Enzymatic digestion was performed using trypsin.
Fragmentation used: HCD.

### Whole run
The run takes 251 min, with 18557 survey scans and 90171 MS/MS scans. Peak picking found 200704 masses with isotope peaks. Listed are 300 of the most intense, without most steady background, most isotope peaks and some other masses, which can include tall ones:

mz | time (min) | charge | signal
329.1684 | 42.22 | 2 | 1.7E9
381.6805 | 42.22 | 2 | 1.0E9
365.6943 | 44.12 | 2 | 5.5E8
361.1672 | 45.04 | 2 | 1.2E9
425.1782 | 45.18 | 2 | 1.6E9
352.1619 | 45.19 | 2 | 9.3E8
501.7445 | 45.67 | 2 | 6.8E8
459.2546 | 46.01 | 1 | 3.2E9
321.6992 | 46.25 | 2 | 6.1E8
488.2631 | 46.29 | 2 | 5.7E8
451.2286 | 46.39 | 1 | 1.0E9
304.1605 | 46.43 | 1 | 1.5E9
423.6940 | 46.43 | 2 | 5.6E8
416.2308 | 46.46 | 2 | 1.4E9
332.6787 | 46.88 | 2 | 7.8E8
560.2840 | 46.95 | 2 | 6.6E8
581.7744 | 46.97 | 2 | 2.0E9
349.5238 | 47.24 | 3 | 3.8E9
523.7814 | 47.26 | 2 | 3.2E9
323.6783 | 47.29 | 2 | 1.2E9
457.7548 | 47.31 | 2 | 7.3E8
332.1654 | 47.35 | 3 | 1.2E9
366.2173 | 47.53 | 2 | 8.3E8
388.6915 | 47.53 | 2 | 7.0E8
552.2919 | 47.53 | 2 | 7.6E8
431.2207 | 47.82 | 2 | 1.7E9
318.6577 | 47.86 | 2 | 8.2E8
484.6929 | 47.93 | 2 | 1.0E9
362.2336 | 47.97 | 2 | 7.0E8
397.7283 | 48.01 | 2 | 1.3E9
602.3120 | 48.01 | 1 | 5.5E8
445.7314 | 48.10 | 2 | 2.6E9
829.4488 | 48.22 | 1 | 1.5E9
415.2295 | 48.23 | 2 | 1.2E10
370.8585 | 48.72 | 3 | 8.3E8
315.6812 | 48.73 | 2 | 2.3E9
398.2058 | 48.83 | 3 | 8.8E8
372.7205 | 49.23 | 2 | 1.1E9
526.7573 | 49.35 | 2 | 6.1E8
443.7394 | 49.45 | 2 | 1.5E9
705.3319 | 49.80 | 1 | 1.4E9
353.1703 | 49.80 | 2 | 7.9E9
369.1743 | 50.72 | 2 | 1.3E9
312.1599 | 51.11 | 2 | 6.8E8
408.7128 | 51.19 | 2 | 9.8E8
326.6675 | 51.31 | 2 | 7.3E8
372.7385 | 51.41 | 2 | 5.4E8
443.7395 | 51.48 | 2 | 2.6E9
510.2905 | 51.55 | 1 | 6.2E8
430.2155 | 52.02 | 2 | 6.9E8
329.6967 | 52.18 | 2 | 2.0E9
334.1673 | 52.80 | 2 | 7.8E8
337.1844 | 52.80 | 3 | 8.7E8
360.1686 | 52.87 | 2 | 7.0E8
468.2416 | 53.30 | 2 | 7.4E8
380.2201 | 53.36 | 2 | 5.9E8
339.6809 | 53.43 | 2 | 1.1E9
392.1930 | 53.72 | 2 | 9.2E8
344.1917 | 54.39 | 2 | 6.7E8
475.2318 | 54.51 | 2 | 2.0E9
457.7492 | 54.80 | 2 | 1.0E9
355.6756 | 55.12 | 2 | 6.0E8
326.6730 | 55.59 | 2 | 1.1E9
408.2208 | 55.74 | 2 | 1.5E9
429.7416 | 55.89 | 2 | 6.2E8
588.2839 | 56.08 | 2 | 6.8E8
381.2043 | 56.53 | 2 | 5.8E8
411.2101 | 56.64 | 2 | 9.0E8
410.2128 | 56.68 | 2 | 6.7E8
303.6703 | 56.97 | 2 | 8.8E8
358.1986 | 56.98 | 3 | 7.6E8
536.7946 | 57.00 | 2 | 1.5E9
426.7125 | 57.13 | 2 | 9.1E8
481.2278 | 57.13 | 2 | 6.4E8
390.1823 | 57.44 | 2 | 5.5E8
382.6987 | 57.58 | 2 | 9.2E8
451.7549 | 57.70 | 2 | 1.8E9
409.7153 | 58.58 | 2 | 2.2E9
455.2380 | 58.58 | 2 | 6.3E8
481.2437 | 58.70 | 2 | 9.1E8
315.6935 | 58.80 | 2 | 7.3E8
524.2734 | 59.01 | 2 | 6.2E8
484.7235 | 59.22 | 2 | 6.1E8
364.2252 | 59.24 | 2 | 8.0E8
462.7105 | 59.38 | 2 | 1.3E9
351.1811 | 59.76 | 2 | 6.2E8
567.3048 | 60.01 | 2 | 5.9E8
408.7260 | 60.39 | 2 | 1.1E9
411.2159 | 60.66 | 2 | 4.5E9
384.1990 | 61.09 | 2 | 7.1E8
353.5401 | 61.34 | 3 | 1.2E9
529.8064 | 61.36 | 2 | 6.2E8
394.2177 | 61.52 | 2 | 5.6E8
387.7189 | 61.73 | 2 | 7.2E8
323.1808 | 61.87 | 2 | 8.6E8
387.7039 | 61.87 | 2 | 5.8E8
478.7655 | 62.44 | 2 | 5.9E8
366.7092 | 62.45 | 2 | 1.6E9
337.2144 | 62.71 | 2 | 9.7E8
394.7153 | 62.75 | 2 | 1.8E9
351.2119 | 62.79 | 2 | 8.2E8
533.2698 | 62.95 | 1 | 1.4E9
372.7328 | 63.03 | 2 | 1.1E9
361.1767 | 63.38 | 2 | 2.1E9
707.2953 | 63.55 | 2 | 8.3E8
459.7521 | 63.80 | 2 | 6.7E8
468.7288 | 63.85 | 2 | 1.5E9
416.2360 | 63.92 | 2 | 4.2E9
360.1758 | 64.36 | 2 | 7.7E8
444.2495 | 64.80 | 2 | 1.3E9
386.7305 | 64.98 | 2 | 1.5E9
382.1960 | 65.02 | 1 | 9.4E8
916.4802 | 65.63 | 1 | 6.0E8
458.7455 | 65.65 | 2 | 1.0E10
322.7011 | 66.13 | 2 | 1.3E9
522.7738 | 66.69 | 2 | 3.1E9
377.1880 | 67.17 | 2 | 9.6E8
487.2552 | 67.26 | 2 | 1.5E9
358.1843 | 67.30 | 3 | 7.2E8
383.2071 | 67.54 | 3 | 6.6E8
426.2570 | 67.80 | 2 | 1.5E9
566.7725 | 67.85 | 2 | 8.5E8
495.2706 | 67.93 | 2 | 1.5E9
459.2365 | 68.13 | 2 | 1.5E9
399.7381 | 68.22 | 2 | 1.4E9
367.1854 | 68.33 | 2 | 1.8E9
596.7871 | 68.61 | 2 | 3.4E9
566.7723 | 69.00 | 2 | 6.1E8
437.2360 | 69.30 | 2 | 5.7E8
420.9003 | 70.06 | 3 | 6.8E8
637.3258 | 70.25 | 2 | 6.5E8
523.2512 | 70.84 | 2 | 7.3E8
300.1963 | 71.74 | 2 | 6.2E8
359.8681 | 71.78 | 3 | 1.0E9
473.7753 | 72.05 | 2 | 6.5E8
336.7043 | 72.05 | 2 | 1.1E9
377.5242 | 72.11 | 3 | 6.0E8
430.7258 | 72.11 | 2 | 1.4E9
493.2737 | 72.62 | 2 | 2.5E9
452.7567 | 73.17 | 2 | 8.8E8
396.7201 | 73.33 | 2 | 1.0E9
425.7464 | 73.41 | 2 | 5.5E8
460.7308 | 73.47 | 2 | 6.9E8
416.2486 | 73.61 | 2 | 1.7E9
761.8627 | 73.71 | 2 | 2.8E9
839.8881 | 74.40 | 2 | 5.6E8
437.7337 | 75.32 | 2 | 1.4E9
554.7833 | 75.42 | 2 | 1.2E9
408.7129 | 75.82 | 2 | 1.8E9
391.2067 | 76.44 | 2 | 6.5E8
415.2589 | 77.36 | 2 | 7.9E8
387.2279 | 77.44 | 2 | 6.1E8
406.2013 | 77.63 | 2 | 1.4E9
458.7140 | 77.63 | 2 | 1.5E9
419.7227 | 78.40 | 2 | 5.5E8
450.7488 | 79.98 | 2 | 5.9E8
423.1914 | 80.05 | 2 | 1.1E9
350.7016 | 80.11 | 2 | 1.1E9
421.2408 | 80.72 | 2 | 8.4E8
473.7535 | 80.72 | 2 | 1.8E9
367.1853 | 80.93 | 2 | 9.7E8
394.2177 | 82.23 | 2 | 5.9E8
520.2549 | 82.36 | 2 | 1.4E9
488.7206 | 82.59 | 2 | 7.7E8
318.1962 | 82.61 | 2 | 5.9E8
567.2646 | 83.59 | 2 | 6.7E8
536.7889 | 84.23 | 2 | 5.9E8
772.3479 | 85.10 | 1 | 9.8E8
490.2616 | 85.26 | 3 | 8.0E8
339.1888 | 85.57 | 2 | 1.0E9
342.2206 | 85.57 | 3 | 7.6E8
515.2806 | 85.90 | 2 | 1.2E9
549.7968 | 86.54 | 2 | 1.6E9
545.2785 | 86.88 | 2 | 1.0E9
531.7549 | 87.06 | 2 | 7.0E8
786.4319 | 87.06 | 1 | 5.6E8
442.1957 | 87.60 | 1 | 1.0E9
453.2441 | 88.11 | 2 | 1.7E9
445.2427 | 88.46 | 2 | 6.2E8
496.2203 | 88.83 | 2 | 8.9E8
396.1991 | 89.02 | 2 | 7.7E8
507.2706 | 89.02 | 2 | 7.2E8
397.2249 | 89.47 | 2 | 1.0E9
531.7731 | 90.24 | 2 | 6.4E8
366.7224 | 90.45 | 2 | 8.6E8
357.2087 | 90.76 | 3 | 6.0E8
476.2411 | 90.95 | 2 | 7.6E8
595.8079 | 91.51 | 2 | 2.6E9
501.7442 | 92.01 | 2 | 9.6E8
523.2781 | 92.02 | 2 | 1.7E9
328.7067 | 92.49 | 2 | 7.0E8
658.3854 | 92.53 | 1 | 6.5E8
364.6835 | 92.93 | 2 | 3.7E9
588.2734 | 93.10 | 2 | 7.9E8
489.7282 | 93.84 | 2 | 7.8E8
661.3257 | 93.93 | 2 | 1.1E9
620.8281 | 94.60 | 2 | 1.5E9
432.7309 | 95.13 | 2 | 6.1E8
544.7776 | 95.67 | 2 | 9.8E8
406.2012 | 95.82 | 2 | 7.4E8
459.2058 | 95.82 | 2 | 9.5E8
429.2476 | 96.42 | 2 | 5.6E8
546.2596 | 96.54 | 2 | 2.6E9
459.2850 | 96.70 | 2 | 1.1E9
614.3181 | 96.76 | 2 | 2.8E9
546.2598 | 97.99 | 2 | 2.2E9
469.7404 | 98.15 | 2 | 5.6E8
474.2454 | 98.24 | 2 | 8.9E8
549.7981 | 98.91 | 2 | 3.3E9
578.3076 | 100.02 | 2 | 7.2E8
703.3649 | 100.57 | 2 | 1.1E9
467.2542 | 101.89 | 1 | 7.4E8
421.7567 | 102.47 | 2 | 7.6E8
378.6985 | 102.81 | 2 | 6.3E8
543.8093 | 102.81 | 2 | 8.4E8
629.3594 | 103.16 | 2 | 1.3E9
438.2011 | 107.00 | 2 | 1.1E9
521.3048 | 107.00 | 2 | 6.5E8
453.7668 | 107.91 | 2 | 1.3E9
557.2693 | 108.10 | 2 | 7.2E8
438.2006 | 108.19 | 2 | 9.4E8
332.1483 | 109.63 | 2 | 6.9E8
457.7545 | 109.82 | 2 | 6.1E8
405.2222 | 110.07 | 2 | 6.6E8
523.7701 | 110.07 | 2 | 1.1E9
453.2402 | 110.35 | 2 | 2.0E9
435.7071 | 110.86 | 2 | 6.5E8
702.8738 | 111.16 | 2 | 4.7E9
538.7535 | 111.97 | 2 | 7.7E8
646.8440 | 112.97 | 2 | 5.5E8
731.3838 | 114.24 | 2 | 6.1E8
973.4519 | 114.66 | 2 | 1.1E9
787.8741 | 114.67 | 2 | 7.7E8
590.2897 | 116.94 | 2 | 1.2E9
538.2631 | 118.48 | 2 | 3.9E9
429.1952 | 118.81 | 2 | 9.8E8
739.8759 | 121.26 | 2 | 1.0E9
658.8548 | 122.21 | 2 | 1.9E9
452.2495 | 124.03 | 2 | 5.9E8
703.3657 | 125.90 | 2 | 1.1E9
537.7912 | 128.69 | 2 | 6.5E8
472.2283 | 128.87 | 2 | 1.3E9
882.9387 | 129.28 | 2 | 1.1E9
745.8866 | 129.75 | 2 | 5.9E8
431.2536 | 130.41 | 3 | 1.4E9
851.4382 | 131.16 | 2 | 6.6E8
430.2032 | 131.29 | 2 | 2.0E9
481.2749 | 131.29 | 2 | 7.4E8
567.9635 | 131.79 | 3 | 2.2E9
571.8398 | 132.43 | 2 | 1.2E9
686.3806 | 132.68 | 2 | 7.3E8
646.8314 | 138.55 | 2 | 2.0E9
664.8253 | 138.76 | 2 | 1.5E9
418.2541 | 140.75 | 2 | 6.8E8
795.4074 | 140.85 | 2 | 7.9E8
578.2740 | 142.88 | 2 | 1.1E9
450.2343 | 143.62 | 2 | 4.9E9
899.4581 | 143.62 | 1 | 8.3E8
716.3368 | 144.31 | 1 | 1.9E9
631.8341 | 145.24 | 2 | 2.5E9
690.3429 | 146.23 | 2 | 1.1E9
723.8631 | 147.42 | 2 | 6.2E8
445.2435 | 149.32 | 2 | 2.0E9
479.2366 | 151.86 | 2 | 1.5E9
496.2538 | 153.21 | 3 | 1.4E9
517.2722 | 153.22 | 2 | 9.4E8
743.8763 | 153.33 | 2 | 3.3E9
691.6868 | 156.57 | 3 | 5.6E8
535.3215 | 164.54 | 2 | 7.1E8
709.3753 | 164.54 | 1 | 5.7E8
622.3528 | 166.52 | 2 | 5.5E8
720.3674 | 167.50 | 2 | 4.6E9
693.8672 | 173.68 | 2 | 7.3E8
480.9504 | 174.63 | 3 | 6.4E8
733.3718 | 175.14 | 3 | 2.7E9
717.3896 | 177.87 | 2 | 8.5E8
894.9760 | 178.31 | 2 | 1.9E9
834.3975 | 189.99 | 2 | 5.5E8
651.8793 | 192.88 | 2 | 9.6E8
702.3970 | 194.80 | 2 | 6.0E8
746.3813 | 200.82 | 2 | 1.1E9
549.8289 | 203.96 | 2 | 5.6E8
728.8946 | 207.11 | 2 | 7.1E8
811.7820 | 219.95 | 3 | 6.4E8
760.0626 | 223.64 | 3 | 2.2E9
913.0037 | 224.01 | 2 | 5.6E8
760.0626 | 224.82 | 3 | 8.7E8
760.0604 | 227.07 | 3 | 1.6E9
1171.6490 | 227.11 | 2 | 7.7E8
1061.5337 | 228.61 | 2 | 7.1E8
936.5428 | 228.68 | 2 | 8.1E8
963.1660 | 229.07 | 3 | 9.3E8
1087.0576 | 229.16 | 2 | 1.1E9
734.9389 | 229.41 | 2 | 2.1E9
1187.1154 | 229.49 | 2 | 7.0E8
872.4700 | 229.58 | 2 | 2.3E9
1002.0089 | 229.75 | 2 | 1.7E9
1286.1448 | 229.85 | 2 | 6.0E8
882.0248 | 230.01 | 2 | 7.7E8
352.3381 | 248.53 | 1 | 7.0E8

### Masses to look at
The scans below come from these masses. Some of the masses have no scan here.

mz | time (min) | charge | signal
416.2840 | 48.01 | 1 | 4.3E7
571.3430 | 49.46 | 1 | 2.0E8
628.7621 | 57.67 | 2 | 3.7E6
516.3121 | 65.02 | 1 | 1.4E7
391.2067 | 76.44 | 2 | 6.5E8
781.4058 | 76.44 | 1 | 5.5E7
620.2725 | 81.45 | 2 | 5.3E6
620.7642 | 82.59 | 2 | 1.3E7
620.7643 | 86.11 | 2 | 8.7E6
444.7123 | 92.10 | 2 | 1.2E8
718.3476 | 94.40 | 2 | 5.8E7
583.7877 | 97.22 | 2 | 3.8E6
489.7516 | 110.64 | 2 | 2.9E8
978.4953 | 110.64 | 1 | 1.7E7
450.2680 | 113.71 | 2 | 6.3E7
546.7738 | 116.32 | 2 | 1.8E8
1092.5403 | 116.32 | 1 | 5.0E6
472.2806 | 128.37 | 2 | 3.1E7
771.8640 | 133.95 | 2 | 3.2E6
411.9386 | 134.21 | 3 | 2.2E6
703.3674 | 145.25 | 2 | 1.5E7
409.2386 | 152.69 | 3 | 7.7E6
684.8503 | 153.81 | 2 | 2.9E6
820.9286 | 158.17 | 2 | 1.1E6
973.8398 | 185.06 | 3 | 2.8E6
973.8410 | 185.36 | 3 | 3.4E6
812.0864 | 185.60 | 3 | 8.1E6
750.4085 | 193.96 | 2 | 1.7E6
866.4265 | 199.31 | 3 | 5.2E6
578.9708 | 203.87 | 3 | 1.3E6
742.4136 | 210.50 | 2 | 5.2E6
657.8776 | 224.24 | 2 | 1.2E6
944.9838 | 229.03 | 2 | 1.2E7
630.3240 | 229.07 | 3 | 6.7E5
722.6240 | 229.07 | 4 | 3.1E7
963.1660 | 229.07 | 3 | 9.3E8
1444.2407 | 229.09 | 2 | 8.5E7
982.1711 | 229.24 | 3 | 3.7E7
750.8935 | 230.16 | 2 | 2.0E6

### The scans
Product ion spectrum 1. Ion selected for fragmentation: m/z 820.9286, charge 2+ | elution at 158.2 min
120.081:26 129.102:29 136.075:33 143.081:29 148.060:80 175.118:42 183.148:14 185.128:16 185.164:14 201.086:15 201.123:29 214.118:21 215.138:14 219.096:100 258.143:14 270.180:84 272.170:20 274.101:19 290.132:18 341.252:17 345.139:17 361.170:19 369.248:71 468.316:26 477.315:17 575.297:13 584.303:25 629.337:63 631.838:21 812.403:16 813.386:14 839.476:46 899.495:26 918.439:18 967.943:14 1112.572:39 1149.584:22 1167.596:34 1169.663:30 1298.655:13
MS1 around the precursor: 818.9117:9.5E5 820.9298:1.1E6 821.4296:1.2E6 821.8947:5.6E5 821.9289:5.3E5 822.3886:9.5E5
Proposed peptide: GVIVVNSPEGNTIAAAE - 0.70; alternatively GVLVVNSPEGNTIAAAE - 0.25
Marked peaks for the leading candidate:
219.10,y2
270.18,b3
148.06,y1
369.25,b4
1167.60,b12
129.10,a2
143.08,AA internal
468.32,b5
1149.58,b12-H2O
214.12,VN internal
361.17,y4
290.13,y3
341.25,a4
185.13,IA internal
812.40,parent-NH3^2+
201.09,y2-H2O
215.14,TI internal
575.30,y6

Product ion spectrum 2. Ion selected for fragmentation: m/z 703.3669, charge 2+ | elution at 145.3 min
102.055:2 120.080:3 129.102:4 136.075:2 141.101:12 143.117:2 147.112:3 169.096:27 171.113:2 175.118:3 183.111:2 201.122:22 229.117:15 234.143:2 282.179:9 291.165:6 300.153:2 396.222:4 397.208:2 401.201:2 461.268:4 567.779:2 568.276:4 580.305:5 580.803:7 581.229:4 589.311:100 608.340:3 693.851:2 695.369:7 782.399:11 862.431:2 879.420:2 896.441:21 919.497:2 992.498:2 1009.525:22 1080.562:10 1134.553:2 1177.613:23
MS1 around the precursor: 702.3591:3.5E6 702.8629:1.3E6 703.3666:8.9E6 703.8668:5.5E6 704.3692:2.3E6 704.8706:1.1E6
Proposed peptide: VEPALNSSFGLGSK - 0.99
Marked peaks:
589.31,y12^2+
169.10,PA internal
1177.61,y12
201.12,a2
1009.53,y10
896.44,y9
229.12,b2
141.10,PA-CO internal
782.40,y8
1080.56,y11
282.18,PAL internal
580.80,y12-NH3^2+
695.37,y7
291.17,y3
580.31,y12-H2O^2+
129.10,y1-H2O
461.27,y5
396.22,PALN internal
147.11,y1
608.34,y6
120.08,imm. F
234.14,y2
992.50,y10-NH3
171.11,GL internal
102.06,imm. E
397.21,b4
879.42,y9-NH3
143.12,GL-CO internal

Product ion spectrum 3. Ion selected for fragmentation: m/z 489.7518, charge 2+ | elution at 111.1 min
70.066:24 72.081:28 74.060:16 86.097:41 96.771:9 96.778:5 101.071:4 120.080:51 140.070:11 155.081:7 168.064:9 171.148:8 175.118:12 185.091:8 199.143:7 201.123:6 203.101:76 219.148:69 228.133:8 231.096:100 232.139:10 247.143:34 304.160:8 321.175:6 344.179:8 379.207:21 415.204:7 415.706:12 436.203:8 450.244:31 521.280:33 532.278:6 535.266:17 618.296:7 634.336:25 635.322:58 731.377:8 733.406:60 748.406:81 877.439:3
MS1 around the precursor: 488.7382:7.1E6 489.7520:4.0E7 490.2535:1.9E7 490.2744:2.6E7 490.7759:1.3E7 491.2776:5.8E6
Proposed peptide: TELNAAFGR - 0.99
Marked peaks:
231.10,b2
748.41,y7
203.10,a2
635.32,y6
120.08,imm. F
86.10,imm. L/I
521.28,y5
450.24,y4
379.21,y3
74.06,a1
175.12,y1
232.14,y2
344.18,b3
228.13,LN internal
731.38,y7-NH3
618.30,y6-NH3
877.44,y8

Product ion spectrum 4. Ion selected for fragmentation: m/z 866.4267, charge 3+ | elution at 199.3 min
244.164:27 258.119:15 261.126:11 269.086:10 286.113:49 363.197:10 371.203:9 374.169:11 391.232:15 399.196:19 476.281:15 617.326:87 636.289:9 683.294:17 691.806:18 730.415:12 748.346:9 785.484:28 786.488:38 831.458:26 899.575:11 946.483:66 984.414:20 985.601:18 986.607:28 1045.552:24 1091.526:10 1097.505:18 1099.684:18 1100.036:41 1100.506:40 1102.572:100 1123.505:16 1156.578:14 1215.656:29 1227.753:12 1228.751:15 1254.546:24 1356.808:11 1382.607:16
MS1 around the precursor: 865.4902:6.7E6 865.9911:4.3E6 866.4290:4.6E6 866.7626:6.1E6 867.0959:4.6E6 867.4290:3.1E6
Proposed peptide: EGDVKGSSNAGVMQLGVDTLPEFPK, carrying a sodium ion in place of a proton (+21.982 Da) at an undetermined site - 0.40; alternatively another sequence or form - 0.60
Marked peaks:
1102.57,y10
617.33,y5
946.48,y8
1215.66,y11
244.16,y2
831.46,y7
1045.55,y9
1254.55,b13
691.81,b14^2+
683.29,b14-NH3^2+
1123.51,b12
1382.61,b14
391.23,y3
730.42,y6
374.17,PEF internal
748.35,b15^2+

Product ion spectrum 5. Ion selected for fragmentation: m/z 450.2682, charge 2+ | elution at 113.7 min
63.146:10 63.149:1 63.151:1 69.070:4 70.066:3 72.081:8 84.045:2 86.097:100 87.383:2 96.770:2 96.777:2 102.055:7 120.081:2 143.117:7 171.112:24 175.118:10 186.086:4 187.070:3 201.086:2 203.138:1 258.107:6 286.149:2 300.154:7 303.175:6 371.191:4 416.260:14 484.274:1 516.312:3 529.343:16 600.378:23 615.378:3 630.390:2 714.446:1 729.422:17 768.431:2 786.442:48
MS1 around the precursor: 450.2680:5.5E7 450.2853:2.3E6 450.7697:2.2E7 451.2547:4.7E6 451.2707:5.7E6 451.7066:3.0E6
Proposed peptide: [+57.0215]-IEALLQR - 0.30; alternatively [+57.0215]-IEAILQR - 0.30; alternatively [+57.0215]-LEALIQR - 0.30; alternatively another sequence or form - 0.10
Marked peaks for the leading candidate:
86.10,imm. L/I
171.11,b1
600.38,y5
729.42,y6
529.34,y4
416.26,y3
175.12,y1
300.15,b2
102.06,imm. E
143.12,a1
303.18,y2
371.19,b3
201.09,EA internal
286.15,y2-NH3
84.05,imm. E-H2O
484.27,b4

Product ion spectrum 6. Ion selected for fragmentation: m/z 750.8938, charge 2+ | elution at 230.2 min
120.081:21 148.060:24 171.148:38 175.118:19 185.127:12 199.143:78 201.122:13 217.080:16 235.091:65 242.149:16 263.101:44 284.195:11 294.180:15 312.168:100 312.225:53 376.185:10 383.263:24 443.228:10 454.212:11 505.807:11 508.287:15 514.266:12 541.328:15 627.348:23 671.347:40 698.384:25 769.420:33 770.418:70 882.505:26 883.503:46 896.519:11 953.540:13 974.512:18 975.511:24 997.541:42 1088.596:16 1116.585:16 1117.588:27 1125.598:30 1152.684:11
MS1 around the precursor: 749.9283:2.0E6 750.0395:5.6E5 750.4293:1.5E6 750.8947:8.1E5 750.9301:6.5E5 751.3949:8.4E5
Proposed peptide: DFLQNLVYYVAR - 0.99
Marked peaks:
770.42,y6
883.50,y7
263.10,b2
997.54,y8
671.35,y5
1125.60,y9
120.08,imm. F
175.12,y1
508.29,y4
376.19,b3

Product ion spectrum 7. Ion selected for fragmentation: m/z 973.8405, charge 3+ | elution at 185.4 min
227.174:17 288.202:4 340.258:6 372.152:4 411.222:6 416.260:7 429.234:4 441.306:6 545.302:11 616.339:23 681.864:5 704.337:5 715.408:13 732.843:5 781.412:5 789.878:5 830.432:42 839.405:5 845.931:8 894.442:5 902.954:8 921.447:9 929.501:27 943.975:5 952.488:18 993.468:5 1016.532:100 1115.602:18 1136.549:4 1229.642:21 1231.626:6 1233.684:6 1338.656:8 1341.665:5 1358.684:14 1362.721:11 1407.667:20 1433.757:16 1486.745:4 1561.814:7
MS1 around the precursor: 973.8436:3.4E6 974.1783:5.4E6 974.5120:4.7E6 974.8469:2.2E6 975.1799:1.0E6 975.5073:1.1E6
Proposed peptide: LILTPHLGASTEEAQENVAIDVAEQIR as its M+2 isotope - 0.85; alternatively LILTPHLGASTEEAQEN[+0.9840]VAIDVAEQIR as its M+1 isotope - 0.05
Marked peaks for the leading candidate:
830.43,y7
616.34,y5
952.49,b18^2+
227.17,b2
1433.76,b14
715.41,y6
1362.72,b13
545.30,y4
845.93,b16^2+
902.95,b17^2+
1561.81,b15
416.26,y3
1233.68,b12
340.26,b3
441.31,b4
681.86,b13^2+
781.41,b15^2+
894.44,b17-NH3^2+
943.98,b18-NH3^2+
288.20,y2
372.15,QEN internal

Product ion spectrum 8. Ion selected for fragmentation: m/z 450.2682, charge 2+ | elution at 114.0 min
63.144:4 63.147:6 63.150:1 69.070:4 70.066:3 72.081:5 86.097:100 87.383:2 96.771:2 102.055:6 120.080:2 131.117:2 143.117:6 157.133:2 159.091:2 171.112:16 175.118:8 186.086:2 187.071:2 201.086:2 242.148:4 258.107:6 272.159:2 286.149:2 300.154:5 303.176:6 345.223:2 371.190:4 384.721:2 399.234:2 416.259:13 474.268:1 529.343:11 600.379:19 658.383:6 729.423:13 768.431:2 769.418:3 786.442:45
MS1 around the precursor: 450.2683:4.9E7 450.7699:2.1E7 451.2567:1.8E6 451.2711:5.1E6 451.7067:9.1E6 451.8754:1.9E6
Proposed peptide: LQELLQR - 0.15; alternatively [+57.0215]-IEALLQR - 0.15; alternatively [+57.0215]-IEAILQR - 0.15; alternatively [+57.0215]-LEALIQR - 0.15; alternatively another sequence or form - 0.40
Marked peaks for the leading candidate:
86.10,imm. L/I
786.44,y6
416.26,y3
529.34,y4
175.12,y1
102.06,imm. E
303.18,y2
658.38,y5
258.11,QE internal
242.15,b2
371.19,b3
769.42,y6-NH3
384.72,y6-H2O^2+
286.15,y2-NH3
768.43,y6-H2O
399.23,y3-NH3

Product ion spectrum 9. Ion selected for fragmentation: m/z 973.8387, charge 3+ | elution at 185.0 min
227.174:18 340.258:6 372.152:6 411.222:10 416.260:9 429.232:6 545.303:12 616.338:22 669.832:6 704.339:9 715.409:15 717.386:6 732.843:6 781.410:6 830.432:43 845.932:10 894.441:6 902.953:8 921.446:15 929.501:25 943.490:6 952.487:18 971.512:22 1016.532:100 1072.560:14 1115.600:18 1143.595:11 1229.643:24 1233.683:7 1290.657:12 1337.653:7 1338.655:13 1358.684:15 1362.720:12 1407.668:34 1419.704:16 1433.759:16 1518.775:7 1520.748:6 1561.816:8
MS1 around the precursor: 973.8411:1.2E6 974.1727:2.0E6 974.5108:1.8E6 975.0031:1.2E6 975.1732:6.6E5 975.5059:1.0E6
Proposed peptide: LILTPHLGASTEEAQENVAIDVAEQIR as its M+2 isotope - 0.80; alternatively LILTPHLGASTEEAQEN[+0.9840]VAIDVAEQIR as its M+1 isotope - 0.10
Marked peaks for the leading candidate:
830.43,y7
616.34,y5
952.49,b18^2+
227.17,b2
1433.76,b14
715.41,y6
545.30,y4
1362.72,b13
845.93,b16^2+
416.26,y3
1561.82,b15
902.95,b17^2+
1233.68,b12
1337.65,y25-NH3^2+
717.39,b14^2+
894.44,b17-NH3^2+
340.26,b3
781.41,b15^2+
372.15,QEN internal
943.49,b18-H2O^2+

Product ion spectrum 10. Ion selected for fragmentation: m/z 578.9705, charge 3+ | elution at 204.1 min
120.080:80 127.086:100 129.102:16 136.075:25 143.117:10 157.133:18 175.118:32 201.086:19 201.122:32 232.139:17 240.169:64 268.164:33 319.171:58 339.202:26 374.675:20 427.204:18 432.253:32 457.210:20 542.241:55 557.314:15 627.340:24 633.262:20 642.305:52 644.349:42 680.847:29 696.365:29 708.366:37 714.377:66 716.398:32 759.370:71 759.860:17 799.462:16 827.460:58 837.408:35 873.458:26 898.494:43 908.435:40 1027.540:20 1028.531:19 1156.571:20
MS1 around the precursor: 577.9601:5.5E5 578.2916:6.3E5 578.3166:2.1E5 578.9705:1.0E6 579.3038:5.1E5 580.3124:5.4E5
Proposed peptide: RLLEDSLAEEFLSGR - 0.99
Marked peaks:
127.09,b2-NH3^2+
120.08,imm. F
714.38,b6
319.17,y3
827.46,b7
898.49,b8
908.44,y8
708.37,y6
837.41,y7
432.25,y4
201.12,SL internal
175.12,y1
696.37,b6-H2O
627.34,b5
1027.54,b9
1156.57,b10
201.09,AE internal
232.14,y2
799.46,a7

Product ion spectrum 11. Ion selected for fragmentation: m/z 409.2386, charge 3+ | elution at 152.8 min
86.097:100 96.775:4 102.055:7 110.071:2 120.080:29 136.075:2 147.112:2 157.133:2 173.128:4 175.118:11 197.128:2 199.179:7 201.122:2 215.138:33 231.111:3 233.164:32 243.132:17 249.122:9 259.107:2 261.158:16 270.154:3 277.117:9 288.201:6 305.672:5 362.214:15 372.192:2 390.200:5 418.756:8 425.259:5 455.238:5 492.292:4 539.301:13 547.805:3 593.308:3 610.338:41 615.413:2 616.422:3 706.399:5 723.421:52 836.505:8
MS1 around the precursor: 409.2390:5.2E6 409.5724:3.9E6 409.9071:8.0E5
Proposed peptide: LEFIIANHIR - 0.99
Marked peaks:
86.10,imm. L/I
723.42,y6
610.34,y5
215.14,a2
233.16,FI-CO internal
120.08,imm. F
243.13,b2
261.16,FI internal
362.21,y6^2+
539.30,y4
175.12,y1
249.12,EF-CO internal
277.12,EF internal
836.51,y7
418.76,y7^2+
102.06,imm. E
288.20,y2
425.26,y3
390.20,b3
305.67,y5^2+
706.40,y6-NH3
492.29,y8^2+
593.31,y5-NH3
547.81,y9-H2O^2+
270.15,y4^2+
110.07,imm. H
372.19,b3-H2O
259.11,EF-H2O internal

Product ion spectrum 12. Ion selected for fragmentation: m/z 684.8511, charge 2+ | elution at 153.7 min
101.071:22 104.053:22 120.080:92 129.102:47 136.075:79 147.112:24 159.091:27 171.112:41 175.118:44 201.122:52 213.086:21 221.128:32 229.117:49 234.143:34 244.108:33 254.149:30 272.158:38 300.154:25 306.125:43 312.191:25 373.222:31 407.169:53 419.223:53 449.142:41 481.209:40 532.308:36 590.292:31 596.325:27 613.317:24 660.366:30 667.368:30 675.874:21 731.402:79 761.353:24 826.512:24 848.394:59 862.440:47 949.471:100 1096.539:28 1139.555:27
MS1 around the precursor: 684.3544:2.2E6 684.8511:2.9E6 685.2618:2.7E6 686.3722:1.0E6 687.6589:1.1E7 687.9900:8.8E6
Proposed peptide: LGTFSMAQLGQSK as its M+1 isotope - 0.99
Marked peaks:
949.47,b9
120.08,imm. F
731.40,y7
419.22,b4
862.44,y8
129.10,y1-H2O
171.11,b2
272.16,b3
532.31,y5
234.14,y2
590.29,y11-H2O^2+
254.15,b3-H2O
660.37,y6
1096.54,y10
147.11,y1
104.05,imm. M
101.07,imm. Q

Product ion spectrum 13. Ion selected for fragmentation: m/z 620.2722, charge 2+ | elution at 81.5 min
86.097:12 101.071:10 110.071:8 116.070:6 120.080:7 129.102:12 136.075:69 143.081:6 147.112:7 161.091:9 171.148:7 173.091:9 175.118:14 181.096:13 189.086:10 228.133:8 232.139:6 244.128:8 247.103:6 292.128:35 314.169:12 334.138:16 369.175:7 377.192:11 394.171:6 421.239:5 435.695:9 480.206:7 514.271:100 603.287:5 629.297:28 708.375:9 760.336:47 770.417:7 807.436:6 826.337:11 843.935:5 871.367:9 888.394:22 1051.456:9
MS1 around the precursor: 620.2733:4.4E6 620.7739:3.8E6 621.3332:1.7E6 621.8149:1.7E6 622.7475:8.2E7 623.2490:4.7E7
Proposed peptide: STYQMDPANGR - 0.99
Marked peaks:
514.27,y5
136.08,imm. Y
760.34,y7
292.13,YQ internal
629.30,y6
888.39,y8
334.14,b3-H2O
175.12,y1
189.09,b2
101.07,imm. Q
871.37,y8-NH3
1051.46,y9
435.70,y8-H2O^2+
161.09,a2
480.21,b4
232.14,y2

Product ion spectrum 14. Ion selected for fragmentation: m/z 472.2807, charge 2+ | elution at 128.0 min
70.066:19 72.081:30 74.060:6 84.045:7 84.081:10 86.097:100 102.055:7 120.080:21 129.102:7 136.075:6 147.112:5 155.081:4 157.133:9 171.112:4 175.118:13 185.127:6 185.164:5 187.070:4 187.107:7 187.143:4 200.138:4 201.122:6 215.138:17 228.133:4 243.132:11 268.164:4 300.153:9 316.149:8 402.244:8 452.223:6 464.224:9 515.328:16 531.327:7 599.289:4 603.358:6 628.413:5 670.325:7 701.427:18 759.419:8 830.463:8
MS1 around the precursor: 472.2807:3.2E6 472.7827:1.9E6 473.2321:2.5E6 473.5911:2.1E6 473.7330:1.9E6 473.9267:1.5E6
Proposed peptide: SDLIIVAGR - 0.75; alternatively ITDVLNLR - 0.05; alternatively another sequence or form - 0.20
Marked peaks for the leading candidate:
86.10,imm. L/I
72.08,imm. V
515.33,y5
175.12,y1
316.15,b3
402.24,y4
628.41,y6
171.11,VA internal
228.13,VAG internal

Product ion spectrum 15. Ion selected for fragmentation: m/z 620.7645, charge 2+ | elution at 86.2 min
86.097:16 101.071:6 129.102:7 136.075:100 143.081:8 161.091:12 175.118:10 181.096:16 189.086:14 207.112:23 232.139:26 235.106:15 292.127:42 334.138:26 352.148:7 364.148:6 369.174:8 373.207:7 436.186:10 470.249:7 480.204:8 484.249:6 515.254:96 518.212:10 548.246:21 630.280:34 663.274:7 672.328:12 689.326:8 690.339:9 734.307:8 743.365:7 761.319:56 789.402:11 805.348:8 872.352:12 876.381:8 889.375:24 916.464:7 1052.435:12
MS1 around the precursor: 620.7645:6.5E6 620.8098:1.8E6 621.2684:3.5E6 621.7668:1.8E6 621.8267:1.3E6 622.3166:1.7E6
Relative to scan 13, the neutral mass is about 0.98 Da heavier. Shared peaks include that scan's b2, b4, y1 and y2. Moved by the same mass: scan 13's y5 to 515.25, y6 to 630.28, y7 to 761.32, y8 to 889.38, y9 to 1052.44.
Proposed peptide: STYQMDPAN[+0.9840]GR - 0.95
Marked peaks:
136.08,imm. Y
515.25,y5
761.32,y7
292.13,YQ internal
630.28,y6
334.14,b3-H2O
232.14,y2
889.38,y8
189.09,b2
161.09,a2
1052.44,y9
872.35,y8-NH3
175.12,y1
518.21,y9-NH3^2+
436.19,y8-H2O^2+
480.20,b4
352.15,b3
101.07,imm. Q

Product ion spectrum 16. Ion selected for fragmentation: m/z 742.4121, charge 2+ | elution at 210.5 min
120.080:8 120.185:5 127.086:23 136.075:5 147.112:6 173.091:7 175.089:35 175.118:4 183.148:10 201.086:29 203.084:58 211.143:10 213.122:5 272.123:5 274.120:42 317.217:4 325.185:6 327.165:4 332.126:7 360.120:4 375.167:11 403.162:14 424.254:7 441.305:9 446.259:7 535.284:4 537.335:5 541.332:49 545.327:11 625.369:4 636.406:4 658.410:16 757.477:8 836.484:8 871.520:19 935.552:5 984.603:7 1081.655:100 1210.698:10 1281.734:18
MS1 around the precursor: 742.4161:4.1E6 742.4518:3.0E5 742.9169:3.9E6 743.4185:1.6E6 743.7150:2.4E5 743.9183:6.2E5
Proposed peptide: AMAEPLNVIVEAVK - 0.99
Marked peaks:
1081.66,y10
203.08,b2
541.33,y10^2+
274.12,b3
175.09,a2
201.09,AE internal
871.52,y8
1281.73,y12
658.41,y6
403.16,b4
545.33,y5
375.17,a4
1210.70,y11
183.15,PL-CO internal
211.14,PL internal
757.48,y7
332.13,MAE internal
446.26,y4
424.25,PLNV internal
173.09,AE-CO internal
984.60,y9
325.19,PLN internal
147.11,y1
537.34,PLNVI internal
317.22,y3
636.41,PLNVIV internal

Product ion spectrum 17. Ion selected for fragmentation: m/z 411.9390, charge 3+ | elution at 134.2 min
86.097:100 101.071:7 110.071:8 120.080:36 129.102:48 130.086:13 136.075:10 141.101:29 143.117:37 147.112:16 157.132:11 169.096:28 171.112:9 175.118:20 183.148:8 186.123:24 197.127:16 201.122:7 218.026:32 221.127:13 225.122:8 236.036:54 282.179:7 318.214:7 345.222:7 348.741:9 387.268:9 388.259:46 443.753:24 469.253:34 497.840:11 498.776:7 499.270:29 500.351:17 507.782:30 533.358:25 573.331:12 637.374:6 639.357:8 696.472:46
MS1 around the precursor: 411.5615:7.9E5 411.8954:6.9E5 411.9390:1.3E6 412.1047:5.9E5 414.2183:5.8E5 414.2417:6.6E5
Proposed peptide: APALGKPVLVLR - 0.99
Marked peaks:
86.10,imm. L/I
696.47,y6
388.26,y11^3+
141.10,a2
169.10,b2
533.36,y10^2+
175.12,y1
500.35,y4
497.84,y9^2+
348.74,y6^2+
387.27,y3
282.18,PAL internal

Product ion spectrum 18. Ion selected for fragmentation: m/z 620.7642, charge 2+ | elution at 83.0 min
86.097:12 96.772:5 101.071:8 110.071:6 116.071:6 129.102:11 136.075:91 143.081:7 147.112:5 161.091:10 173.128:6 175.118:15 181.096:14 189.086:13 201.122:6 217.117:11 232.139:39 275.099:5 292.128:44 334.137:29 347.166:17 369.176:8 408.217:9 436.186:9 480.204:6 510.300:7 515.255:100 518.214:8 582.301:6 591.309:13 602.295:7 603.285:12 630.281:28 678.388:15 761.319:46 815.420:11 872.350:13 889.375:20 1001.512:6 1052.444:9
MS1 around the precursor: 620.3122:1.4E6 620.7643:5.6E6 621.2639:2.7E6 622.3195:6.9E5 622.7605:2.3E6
Same precursor as scan 15, but 3 min earlier. Recurring here: that scan's b4, y1, y2, y5, y6, y7, y8 and y9.
Proposed peptide: STYQMDPAN[+0.9840]GR - 0.99
Marked peaks:
515.26,y5
136.08,imm. Y
761.32,y7
292.13,YQ internal
232.14,y2
334.14,b3-H2O
630.28,y6
889.38,y8
347.17,y3
175.12,y1
872.35,y8-NH3
189.09,b2
161.09,a2
436.19,y8-H2O^2+
1052.44,y9
518.21,y9-NH3^2+
101.07,imm. Q
480.20,b4

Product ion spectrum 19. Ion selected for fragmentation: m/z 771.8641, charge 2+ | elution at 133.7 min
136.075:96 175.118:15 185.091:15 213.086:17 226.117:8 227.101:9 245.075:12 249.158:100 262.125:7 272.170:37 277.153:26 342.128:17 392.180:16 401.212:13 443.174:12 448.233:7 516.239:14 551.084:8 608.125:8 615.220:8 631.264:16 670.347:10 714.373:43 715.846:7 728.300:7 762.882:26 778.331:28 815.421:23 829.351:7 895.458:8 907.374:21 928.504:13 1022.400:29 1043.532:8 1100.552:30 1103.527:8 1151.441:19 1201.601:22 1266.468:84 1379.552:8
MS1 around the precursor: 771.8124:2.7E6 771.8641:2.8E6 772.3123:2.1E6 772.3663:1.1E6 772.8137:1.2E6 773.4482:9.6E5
Proposed peptide: DPETGDLTPEAIER - 0.99
Marked peaks:
714.37,y6
1100.55,y10
815.42,y7
1201.60,y11
342.13,b3
213.09,b2
175.12,y1
185.09,a2
928.50,y8
443.17,b4
1043.53,y9
615.22,b6
829.35,b8
728.30,b7

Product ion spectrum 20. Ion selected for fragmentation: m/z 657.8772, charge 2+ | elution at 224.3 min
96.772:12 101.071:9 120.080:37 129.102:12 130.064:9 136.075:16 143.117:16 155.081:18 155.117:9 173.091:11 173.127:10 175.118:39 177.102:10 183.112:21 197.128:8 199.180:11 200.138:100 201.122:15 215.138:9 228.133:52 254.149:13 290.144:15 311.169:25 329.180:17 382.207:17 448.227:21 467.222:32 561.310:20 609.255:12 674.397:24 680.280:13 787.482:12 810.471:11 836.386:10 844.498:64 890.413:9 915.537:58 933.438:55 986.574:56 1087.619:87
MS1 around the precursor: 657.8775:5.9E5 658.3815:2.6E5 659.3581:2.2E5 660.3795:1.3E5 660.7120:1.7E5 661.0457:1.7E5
Proposed peptide: NLTAAGLLLSWR - 0.99
Marked peaks:
200.14,a2
1087.62,y10
844.50,y7
915.54,y8
986.57,y9
228.13,b2
175.12,y1
311.17,b3-H2O
674.40,y5
183.11,LS-H2O internal
448.23,y3
561.31,y4
155.08,TA-H2O internal
329.18,b3
382.21,b4-H2O
201.12,LS internal
787.48,y6
173.09,TA internal
173.13,LS-CO internal
215.14,LT internal
197.13,LT-H2O internal

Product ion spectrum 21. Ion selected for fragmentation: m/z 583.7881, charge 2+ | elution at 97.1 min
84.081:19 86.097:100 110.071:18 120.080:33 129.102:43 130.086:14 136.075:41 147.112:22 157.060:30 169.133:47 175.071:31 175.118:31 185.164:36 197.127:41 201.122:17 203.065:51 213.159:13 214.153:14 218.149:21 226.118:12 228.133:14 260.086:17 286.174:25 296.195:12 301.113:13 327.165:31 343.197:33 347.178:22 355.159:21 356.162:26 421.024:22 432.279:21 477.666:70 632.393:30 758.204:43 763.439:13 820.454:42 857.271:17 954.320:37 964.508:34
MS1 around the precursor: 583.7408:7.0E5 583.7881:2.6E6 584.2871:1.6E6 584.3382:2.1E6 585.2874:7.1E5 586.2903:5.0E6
Proposed peptide: SDGSGMTVTIAK - 0.99
Marked peaks:
86.10,imm. L/I
203.07,b2
129.10,y1-H2O
820.45,y8
964.51,y10
175.07,a2
632.39,y6
286.17,TIA internal
147.11,y1
432.28,y4
218.15,y2
84.08,imm. K-NH3
260.09,b3
201.12,y2-NH3
130.09,y1-NH3
763.44,y7

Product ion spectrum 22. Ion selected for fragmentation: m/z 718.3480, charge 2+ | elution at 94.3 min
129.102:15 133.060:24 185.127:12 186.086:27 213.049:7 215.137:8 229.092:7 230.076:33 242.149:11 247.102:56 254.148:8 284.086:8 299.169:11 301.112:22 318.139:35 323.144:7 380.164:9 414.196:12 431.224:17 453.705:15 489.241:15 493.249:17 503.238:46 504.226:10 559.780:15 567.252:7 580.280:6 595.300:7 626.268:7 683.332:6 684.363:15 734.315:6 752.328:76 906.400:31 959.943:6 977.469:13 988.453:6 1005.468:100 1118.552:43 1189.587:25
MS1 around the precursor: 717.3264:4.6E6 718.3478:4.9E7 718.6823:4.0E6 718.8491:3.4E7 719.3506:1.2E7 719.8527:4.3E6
Proposed peptide: ANHGISGDPGVIANN - 0.99
Marked peaks:
1005.47,b11
752.33,b8
247.10,y2
503.24,b11^2+
1118.55,b12
318.14,y3
230.08,y2-NH3
906.40,b10
186.09,b2
1189.59,b13
133.06,y1
301.11,y3-NH3
493.25,b5
431.22,y4
684.36,y7
559.78,b12^2+
453.71,b10^2+
977.47,a11
414.20,y4-NH3
185.13,IA internal
299.17,IAN internal
380.16,b4
254.15,PGV internal
595.30,b13^2+
229.09,y2-H2O
323.14,b3
734.32,b8-H2O
580.28,b6

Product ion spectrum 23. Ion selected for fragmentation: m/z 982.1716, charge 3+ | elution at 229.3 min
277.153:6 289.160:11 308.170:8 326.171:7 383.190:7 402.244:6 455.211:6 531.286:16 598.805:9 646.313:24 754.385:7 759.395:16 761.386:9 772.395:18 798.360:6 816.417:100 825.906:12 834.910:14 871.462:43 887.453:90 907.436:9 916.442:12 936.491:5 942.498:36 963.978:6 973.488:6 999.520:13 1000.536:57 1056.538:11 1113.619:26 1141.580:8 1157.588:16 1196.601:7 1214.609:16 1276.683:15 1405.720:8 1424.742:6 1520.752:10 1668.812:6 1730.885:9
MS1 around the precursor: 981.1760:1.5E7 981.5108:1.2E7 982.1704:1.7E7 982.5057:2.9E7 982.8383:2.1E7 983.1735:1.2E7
Proposed peptide: H[+57.0215]ITYSLVAGGTGPLDEYLIAGLDEINR - 0.45; alternatively [+57.0215]-HITYSLVAGGTGPLDEYLIAGLDEINR - 0.25; alternatively another sequence or form - 0.30
Marked peaks for the leading candidate:
816.42,y7
887.45,y8
1000.54,y9
871.46,b7
942.50,b8
1113.62,y10
646.31,y5
772.40,b6
1214.61,b12
531.29,y4
1157.59,b11
759.40,y6
1276.68,y11
834.91,b16^2+
999.52,b9
825.91,b16-H2O^2+
916.44,b17^2+
1056.54,b10
289.16,y2
1520.75,y13
907.44,b17-H2O^2+
598.81,b12-H2O^2+
1730.89,y15
761.39,b15-H2O^2+
308.17,b2
1405.72,y12
754.39,b6-H2O
326.17,PLD internal
1196.60,b12-H2O
383.19,GPLD internal
455.21,PLDE internal
973.49,y18^2+
402.24,y3
277.15,YL internal
1668.81,b16
1424.74,b14
963.98,b18-H2O^2+

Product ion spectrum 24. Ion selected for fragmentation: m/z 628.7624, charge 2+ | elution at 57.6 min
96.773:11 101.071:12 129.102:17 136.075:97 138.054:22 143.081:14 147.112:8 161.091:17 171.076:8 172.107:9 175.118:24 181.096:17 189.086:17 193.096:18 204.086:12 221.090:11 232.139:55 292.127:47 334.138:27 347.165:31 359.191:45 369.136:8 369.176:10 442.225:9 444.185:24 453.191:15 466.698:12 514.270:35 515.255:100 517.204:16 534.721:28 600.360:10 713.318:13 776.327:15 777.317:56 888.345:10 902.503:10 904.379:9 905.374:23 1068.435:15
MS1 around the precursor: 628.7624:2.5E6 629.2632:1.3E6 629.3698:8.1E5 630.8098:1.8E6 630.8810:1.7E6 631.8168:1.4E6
Relative to scan 15, the neutral mass is about 16.00 Da heavier. Shared peaks include scan 15's b2, y1, y2 and y5. Shifted by that mass: scan 15's y7 to 777.32, y8 to 905.37, y9 to 1068.44.
Proposed peptide: STYQM[+15.9949]DPAN[+0.9840]GR - 0.99
Marked peaks:
515.26,y5
136.08,imm. Y
777.32,y7
232.14,y2
292.13,YQ internal
347.17,y3
534.72,y9^2+
334.14,b3-H2O
444.19,y8-H2O^2+
175.12,y1
905.37,y8
161.09,a2
189.09,b2
1068.44,y9
453.19,y8^2+
713.32,y7-CH4SO
101.07,imm. Q
888.35,y8-NH3
171.08,b2-H2O

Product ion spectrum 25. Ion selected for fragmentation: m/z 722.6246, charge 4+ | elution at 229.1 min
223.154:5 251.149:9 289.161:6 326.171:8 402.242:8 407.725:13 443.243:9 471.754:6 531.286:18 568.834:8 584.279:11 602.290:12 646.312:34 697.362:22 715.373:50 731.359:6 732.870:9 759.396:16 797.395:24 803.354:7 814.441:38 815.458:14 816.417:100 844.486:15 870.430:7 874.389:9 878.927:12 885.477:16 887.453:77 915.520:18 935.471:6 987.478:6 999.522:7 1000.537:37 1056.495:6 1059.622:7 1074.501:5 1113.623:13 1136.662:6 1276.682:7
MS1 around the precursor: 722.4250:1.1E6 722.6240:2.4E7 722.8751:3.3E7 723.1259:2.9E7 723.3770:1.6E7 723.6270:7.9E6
Proposed peptide: HITYSLVAGGTGPLDEYLIAGLDEINR - 0.99
Marked peaks:
816.42,y7
887.45,y8
715.37,b6
814.44,b7
1000.54,y9
646.31,y5
797.40,b16-H2O^2+
697.36,b6-H2O
531.29,y4
759.40,y6
885.48,b8
407.73,b7^2+
1113.62,y10
878.93,b17-H2O^2+
602.29,b5
584.28,b5-H2O
251.15,b2
443.24,b8^2+
732.87,b15-H2O^2+
326.17,PLD internal
402.24,y3
1276.68,y11
870.43,y8-NH3
999.52,b10
289.16,y2
935.47,b18-H2O^2+
731.36,PLDEYL internal
471.75,b9^2+
223.15,a2

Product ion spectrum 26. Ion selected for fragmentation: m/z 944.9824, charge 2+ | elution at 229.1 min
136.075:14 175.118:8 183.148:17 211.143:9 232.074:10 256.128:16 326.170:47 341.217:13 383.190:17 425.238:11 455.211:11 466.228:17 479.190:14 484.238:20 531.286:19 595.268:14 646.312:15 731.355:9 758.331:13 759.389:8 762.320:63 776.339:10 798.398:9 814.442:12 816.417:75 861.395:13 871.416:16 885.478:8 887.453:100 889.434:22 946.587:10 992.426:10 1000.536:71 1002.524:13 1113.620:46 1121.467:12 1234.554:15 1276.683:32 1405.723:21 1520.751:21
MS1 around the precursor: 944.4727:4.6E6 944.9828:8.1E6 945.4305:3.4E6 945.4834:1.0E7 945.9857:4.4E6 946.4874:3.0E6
Compared with scan 25, this peptide measures about 998.52 Da lighter. Recurring here: scan 25's y4, y5, y6, y7, y8, y9, y10 and y11.
Proposed peptide: TGPLDEYLIAGLDEINR - 0.99
Marked peaks:
887.45,y8
816.42,y7
1000.54,y9
326.17,PLD internal
1113.62,y10
1276.68,y11
889.43,b8
1520.75,y13
1405.72,y12
484.24,b5
531.29,y4
466.23,b5-H2O
183.15,PL-CO internal
383.19,GPLD internal
871.42,b8-H2O
256.13,b3
646.31,y5
136.08,imm. Y
595.27,b6-H2O
758.33,b7-H2O
455.21,PLDE internal
776.34,b7
731.36,PLDEYL internal
211.14,PL internal
175.12,y1
759.39,y6

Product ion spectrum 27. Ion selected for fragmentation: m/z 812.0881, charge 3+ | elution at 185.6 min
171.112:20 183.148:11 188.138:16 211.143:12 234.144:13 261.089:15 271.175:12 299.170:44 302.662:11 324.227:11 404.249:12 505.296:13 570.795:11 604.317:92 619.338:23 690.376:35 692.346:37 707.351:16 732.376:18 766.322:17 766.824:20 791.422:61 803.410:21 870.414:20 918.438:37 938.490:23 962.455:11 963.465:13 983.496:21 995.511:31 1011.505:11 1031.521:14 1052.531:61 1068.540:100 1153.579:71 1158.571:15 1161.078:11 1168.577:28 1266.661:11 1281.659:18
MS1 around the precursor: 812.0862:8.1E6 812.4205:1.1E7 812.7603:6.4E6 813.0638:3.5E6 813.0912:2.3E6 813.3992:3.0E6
Proposed peptide: LGQPIIMHDYITGGFTANTGLSK - 0.99
Marked peaks:
1068.54,y20^2+
1153.58,y12
1052.53,y11
791.42,y8
299.17,b3
690.38,y7
995.51,y10
1168.58,b10
619.34,y6
938.49,y9
171.11,b2
1281.66,b11
707.35,PIIMHD internal
963.47,y18^2+
234.14,y2
505.30,y5
404.25,y4
211.14,PI internal
271.18,a3
1266.66,y13
1011.51,y19-NH3^2+
1161.08,y22^2+
324.23,PII internal
183.15,PI-CO internal

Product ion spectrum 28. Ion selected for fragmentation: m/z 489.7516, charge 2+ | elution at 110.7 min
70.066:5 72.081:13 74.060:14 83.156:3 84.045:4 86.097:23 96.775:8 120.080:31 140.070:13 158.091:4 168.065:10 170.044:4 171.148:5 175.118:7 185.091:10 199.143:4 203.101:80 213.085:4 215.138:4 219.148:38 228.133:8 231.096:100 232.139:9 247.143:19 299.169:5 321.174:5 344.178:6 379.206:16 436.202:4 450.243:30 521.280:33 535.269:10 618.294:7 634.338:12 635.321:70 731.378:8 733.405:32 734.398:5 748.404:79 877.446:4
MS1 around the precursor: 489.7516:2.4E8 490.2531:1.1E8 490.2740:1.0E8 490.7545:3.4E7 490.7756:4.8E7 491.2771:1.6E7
Same precursor as scan 3 and at about the same time. Recurring here: scan 3's y1, y2, y3, y4, y5, y6, y7 and y8.
Proposed peptide: TELNAAFGR - 0.99
Marked peaks:
231.10,b2
203.10,a2
748.40,y7
635.32,y6
521.28,y5
120.08,imm. F
450.24,y4
86.10,imm. L/I
379.21,y3
74.06,a1
232.14,y2
731.38,y7-NH3
228.13,LN internal
175.12,y1
618.29,y6-NH3
344.18,b3
299.17,LNA internal
84.05,imm. E-H2O
213.09,b2-H2O
877.45,y8
158.09,y1-NH3

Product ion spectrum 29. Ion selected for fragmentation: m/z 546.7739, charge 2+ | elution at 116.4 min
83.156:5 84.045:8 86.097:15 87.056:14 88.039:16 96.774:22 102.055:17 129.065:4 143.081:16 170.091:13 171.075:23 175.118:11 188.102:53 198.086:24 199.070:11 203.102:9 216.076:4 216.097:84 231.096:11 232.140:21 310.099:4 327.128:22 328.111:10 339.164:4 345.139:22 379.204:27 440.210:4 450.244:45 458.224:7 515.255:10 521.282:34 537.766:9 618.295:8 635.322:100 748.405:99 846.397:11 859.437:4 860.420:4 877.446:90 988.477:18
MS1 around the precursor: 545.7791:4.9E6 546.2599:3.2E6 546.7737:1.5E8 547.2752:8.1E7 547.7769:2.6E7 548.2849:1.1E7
Relative to scan 3, this peptide measures about 114.04 Da heavier. Shared peaks include scan 3's y1, y2, y3, y4, y5, y6, y7 and y8. Moved by the same mass: scan 3's b2 to 345.14 (b3 here), b3 to 458.22 (b4 here).
Proposed peptide: NTELNAAFGR - 0.99
Marked peaks:
635.32,y6
748.41,y7
877.45,y8
216.10,b2
188.10,a2
450.24,y4
521.28,y5
379.20,y3
198.09,b2-H2O
345.14,b3
327.13,b3-H2O
232.14,y2
102.06,imm. E
143.08,AA internal
86.10,imm. L/I
87.06,a1
231.10,TE internal
175.12,y1
199.07,b2-NH3
328.11,b3-NH3
537.77,parent-H2O^2+
203.10,TE-CO internal
84.05,imm. E-H2O
618.30,y6-NH3
458.22,b4
859.44,y8-H2O
440.21,b4-H2O
860.42,y8-NH3

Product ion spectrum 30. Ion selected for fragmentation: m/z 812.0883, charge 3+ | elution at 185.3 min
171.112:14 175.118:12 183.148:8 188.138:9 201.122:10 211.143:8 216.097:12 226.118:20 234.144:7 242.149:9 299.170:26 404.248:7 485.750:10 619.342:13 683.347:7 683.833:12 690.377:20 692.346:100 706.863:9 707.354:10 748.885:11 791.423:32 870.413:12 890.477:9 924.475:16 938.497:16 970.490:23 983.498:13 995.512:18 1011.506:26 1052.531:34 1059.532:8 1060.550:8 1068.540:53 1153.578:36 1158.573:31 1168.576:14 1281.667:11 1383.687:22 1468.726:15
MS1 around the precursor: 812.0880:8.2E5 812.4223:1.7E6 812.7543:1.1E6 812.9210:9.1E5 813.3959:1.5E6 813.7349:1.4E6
Same precursor as scan 27 and at about the same time. Recurring here: scan 27's y6, y7, y8, y9, y10, y11, y12 and y20^2+.
Proposed peptide: LGQPIIMHDYITGGFTANTGLSK - 0.99
Marked peaks:
1068.54,y20^2+
1153.58,y12
1052.53,y11
791.42,y8
299.17,b3
1011.51,y19-NH3^2+
226.12,QP internal
690.38,y7
995.51,y10
938.50,y9
1168.58,b10
171.11,b2
619.34,y6
216.10,NT internal
748.89,b14^2+
1281.67,b11
707.35,PIIMHD internal
201.12,LS internal
183.15,PI-CO internal
211.14,PI internal
1059.53,y20-H2O^2+
234.14,y2
683.35,b12-NH3^2+
404.25,y4

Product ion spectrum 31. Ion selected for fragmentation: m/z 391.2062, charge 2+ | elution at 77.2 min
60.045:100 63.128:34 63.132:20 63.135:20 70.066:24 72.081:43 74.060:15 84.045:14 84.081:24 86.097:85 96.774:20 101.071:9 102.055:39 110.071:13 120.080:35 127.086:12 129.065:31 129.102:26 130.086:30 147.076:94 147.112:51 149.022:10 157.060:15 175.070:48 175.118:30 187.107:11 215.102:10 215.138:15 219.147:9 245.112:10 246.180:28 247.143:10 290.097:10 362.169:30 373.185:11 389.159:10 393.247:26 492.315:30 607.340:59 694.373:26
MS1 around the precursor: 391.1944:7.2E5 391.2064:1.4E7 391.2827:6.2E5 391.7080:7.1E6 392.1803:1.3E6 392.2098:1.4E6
Proposed peptide: SSDVFVK - 0.99
Marked peaks:
60.05,a1
147.08,a2
607.34,y5
147.11,y1
175.07,b2
72.08,imm. V
120.08,imm. F
492.32,y4
362.17,DVF internal
130.09,y1-NH3
246.18,y2
694.37,y6
393.25,y3
129.10,y1-H2O
84.08,imm. K-NH3
157.06,b2-H2O
187.11,DV-CO internal
290.10,b3
247.14,VF internal
215.10,DV internal
219.15,VF-CO internal

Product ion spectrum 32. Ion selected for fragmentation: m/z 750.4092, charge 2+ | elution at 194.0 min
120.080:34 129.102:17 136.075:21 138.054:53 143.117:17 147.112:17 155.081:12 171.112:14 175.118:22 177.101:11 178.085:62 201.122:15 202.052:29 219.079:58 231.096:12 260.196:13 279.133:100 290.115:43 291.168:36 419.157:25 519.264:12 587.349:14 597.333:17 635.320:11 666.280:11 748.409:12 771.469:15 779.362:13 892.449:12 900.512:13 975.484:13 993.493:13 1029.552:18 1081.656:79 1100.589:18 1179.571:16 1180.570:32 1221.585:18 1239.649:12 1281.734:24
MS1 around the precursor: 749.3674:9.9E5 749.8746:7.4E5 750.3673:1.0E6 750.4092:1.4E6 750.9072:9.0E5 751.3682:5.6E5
Compared with scan 16, this peptide measures about 15.99 Da heavier. Shared peaks include that scan's y1, y10 and y12. Shifted by that mass: scan 16's b2 to 219.08, b3 to 290.12, b4 to 419.16.
Proposed peptide: AM[+15.9949]AEPLNVIVEAVK - 0.65; alternatively another sequence or form - 0.35
Marked peaks:
1081.66,y10
219.08,b2
290.12,b3
419.16,b4
1281.73,y12
147.11,y1
129.10,y1-H2O
597.33,y11-NH3^2+
155.08,b2-CH4SO

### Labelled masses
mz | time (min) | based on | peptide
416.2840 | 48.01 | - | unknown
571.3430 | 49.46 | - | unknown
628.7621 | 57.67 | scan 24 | STYQM[+15.9949]DPAN[+0.9840]GR
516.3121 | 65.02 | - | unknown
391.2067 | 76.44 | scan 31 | SSDVFVK
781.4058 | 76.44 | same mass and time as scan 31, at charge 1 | SSDVFVK
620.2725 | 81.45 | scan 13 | STYQMDPANGR
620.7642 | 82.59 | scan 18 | STYQMDPAN[+0.9840]GR
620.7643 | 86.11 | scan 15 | STYQMDPAN[+0.9840]GR
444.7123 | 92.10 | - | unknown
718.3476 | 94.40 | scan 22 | ANHGISGDPGVIANN
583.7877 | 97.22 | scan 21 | SDGSGMTVTIAK
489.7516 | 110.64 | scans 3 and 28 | TELNAAFGR
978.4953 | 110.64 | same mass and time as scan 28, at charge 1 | TELNAAFGR
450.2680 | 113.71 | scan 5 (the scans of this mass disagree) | [+57.0215]-IEALLQR (I or L uncertain)
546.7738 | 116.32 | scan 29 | NTELNAAFGR
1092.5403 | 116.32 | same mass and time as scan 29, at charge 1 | NTELNAAFGR
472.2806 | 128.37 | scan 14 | SDLIIVAGR (uncertain)
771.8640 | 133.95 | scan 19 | DPETGDLTPEAIER
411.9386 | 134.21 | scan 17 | APALGKPVLVLR
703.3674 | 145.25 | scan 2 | VEPALNSSFGLGSK
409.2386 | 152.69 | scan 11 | LEFIIANHIR
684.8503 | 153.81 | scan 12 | LGTFSMAQLGQSK as its M+1 isotope
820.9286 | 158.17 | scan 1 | GVIVVNSPEGNTIAAAE (I or L uncertain)
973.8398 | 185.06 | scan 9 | LILTPHLGASTEEAQENVAIDVAEQIR as its M+2 isotope (uncertain)
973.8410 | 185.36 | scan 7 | LILTPHLGASTEEAQENVAIDVAEQIR as its M+2 isotope
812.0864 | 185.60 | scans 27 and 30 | LGQPIIMHDYITGGFTANTGLSK
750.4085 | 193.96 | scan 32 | AM[+15.9949]AEPLNVIVEAVK (uncertain)
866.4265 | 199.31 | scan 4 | EGDVKGSSNAGVMQLGVDTLPEFPK with a sodium ion in place of a proton (+21.982 Da); the site is not settled (only a guess)
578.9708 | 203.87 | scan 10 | RLLEDSLAEEFLSGR
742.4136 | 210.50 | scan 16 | AMAEPLNVIVEAVK
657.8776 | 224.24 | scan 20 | NLTAAGLLLSWR
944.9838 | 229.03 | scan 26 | TGPLDEYLIAGLDEINR
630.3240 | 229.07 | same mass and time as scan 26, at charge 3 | TGPLDEYLIAGLDEINR
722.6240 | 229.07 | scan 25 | HITYSLVAGGTGPLDEYLIAGLDEINR
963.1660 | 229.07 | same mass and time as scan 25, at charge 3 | HITYSLVAGGTGPLDEYLIAGLDEINR
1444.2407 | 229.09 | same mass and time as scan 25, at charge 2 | HITYSLVAGGTGPLDEYLIAGLDEINR
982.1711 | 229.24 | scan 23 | H[+57.0215]ITYSLVAGGTGPLDEYLIAGLDEINR (only a guess)
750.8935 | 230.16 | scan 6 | DFLQNLVYYVAR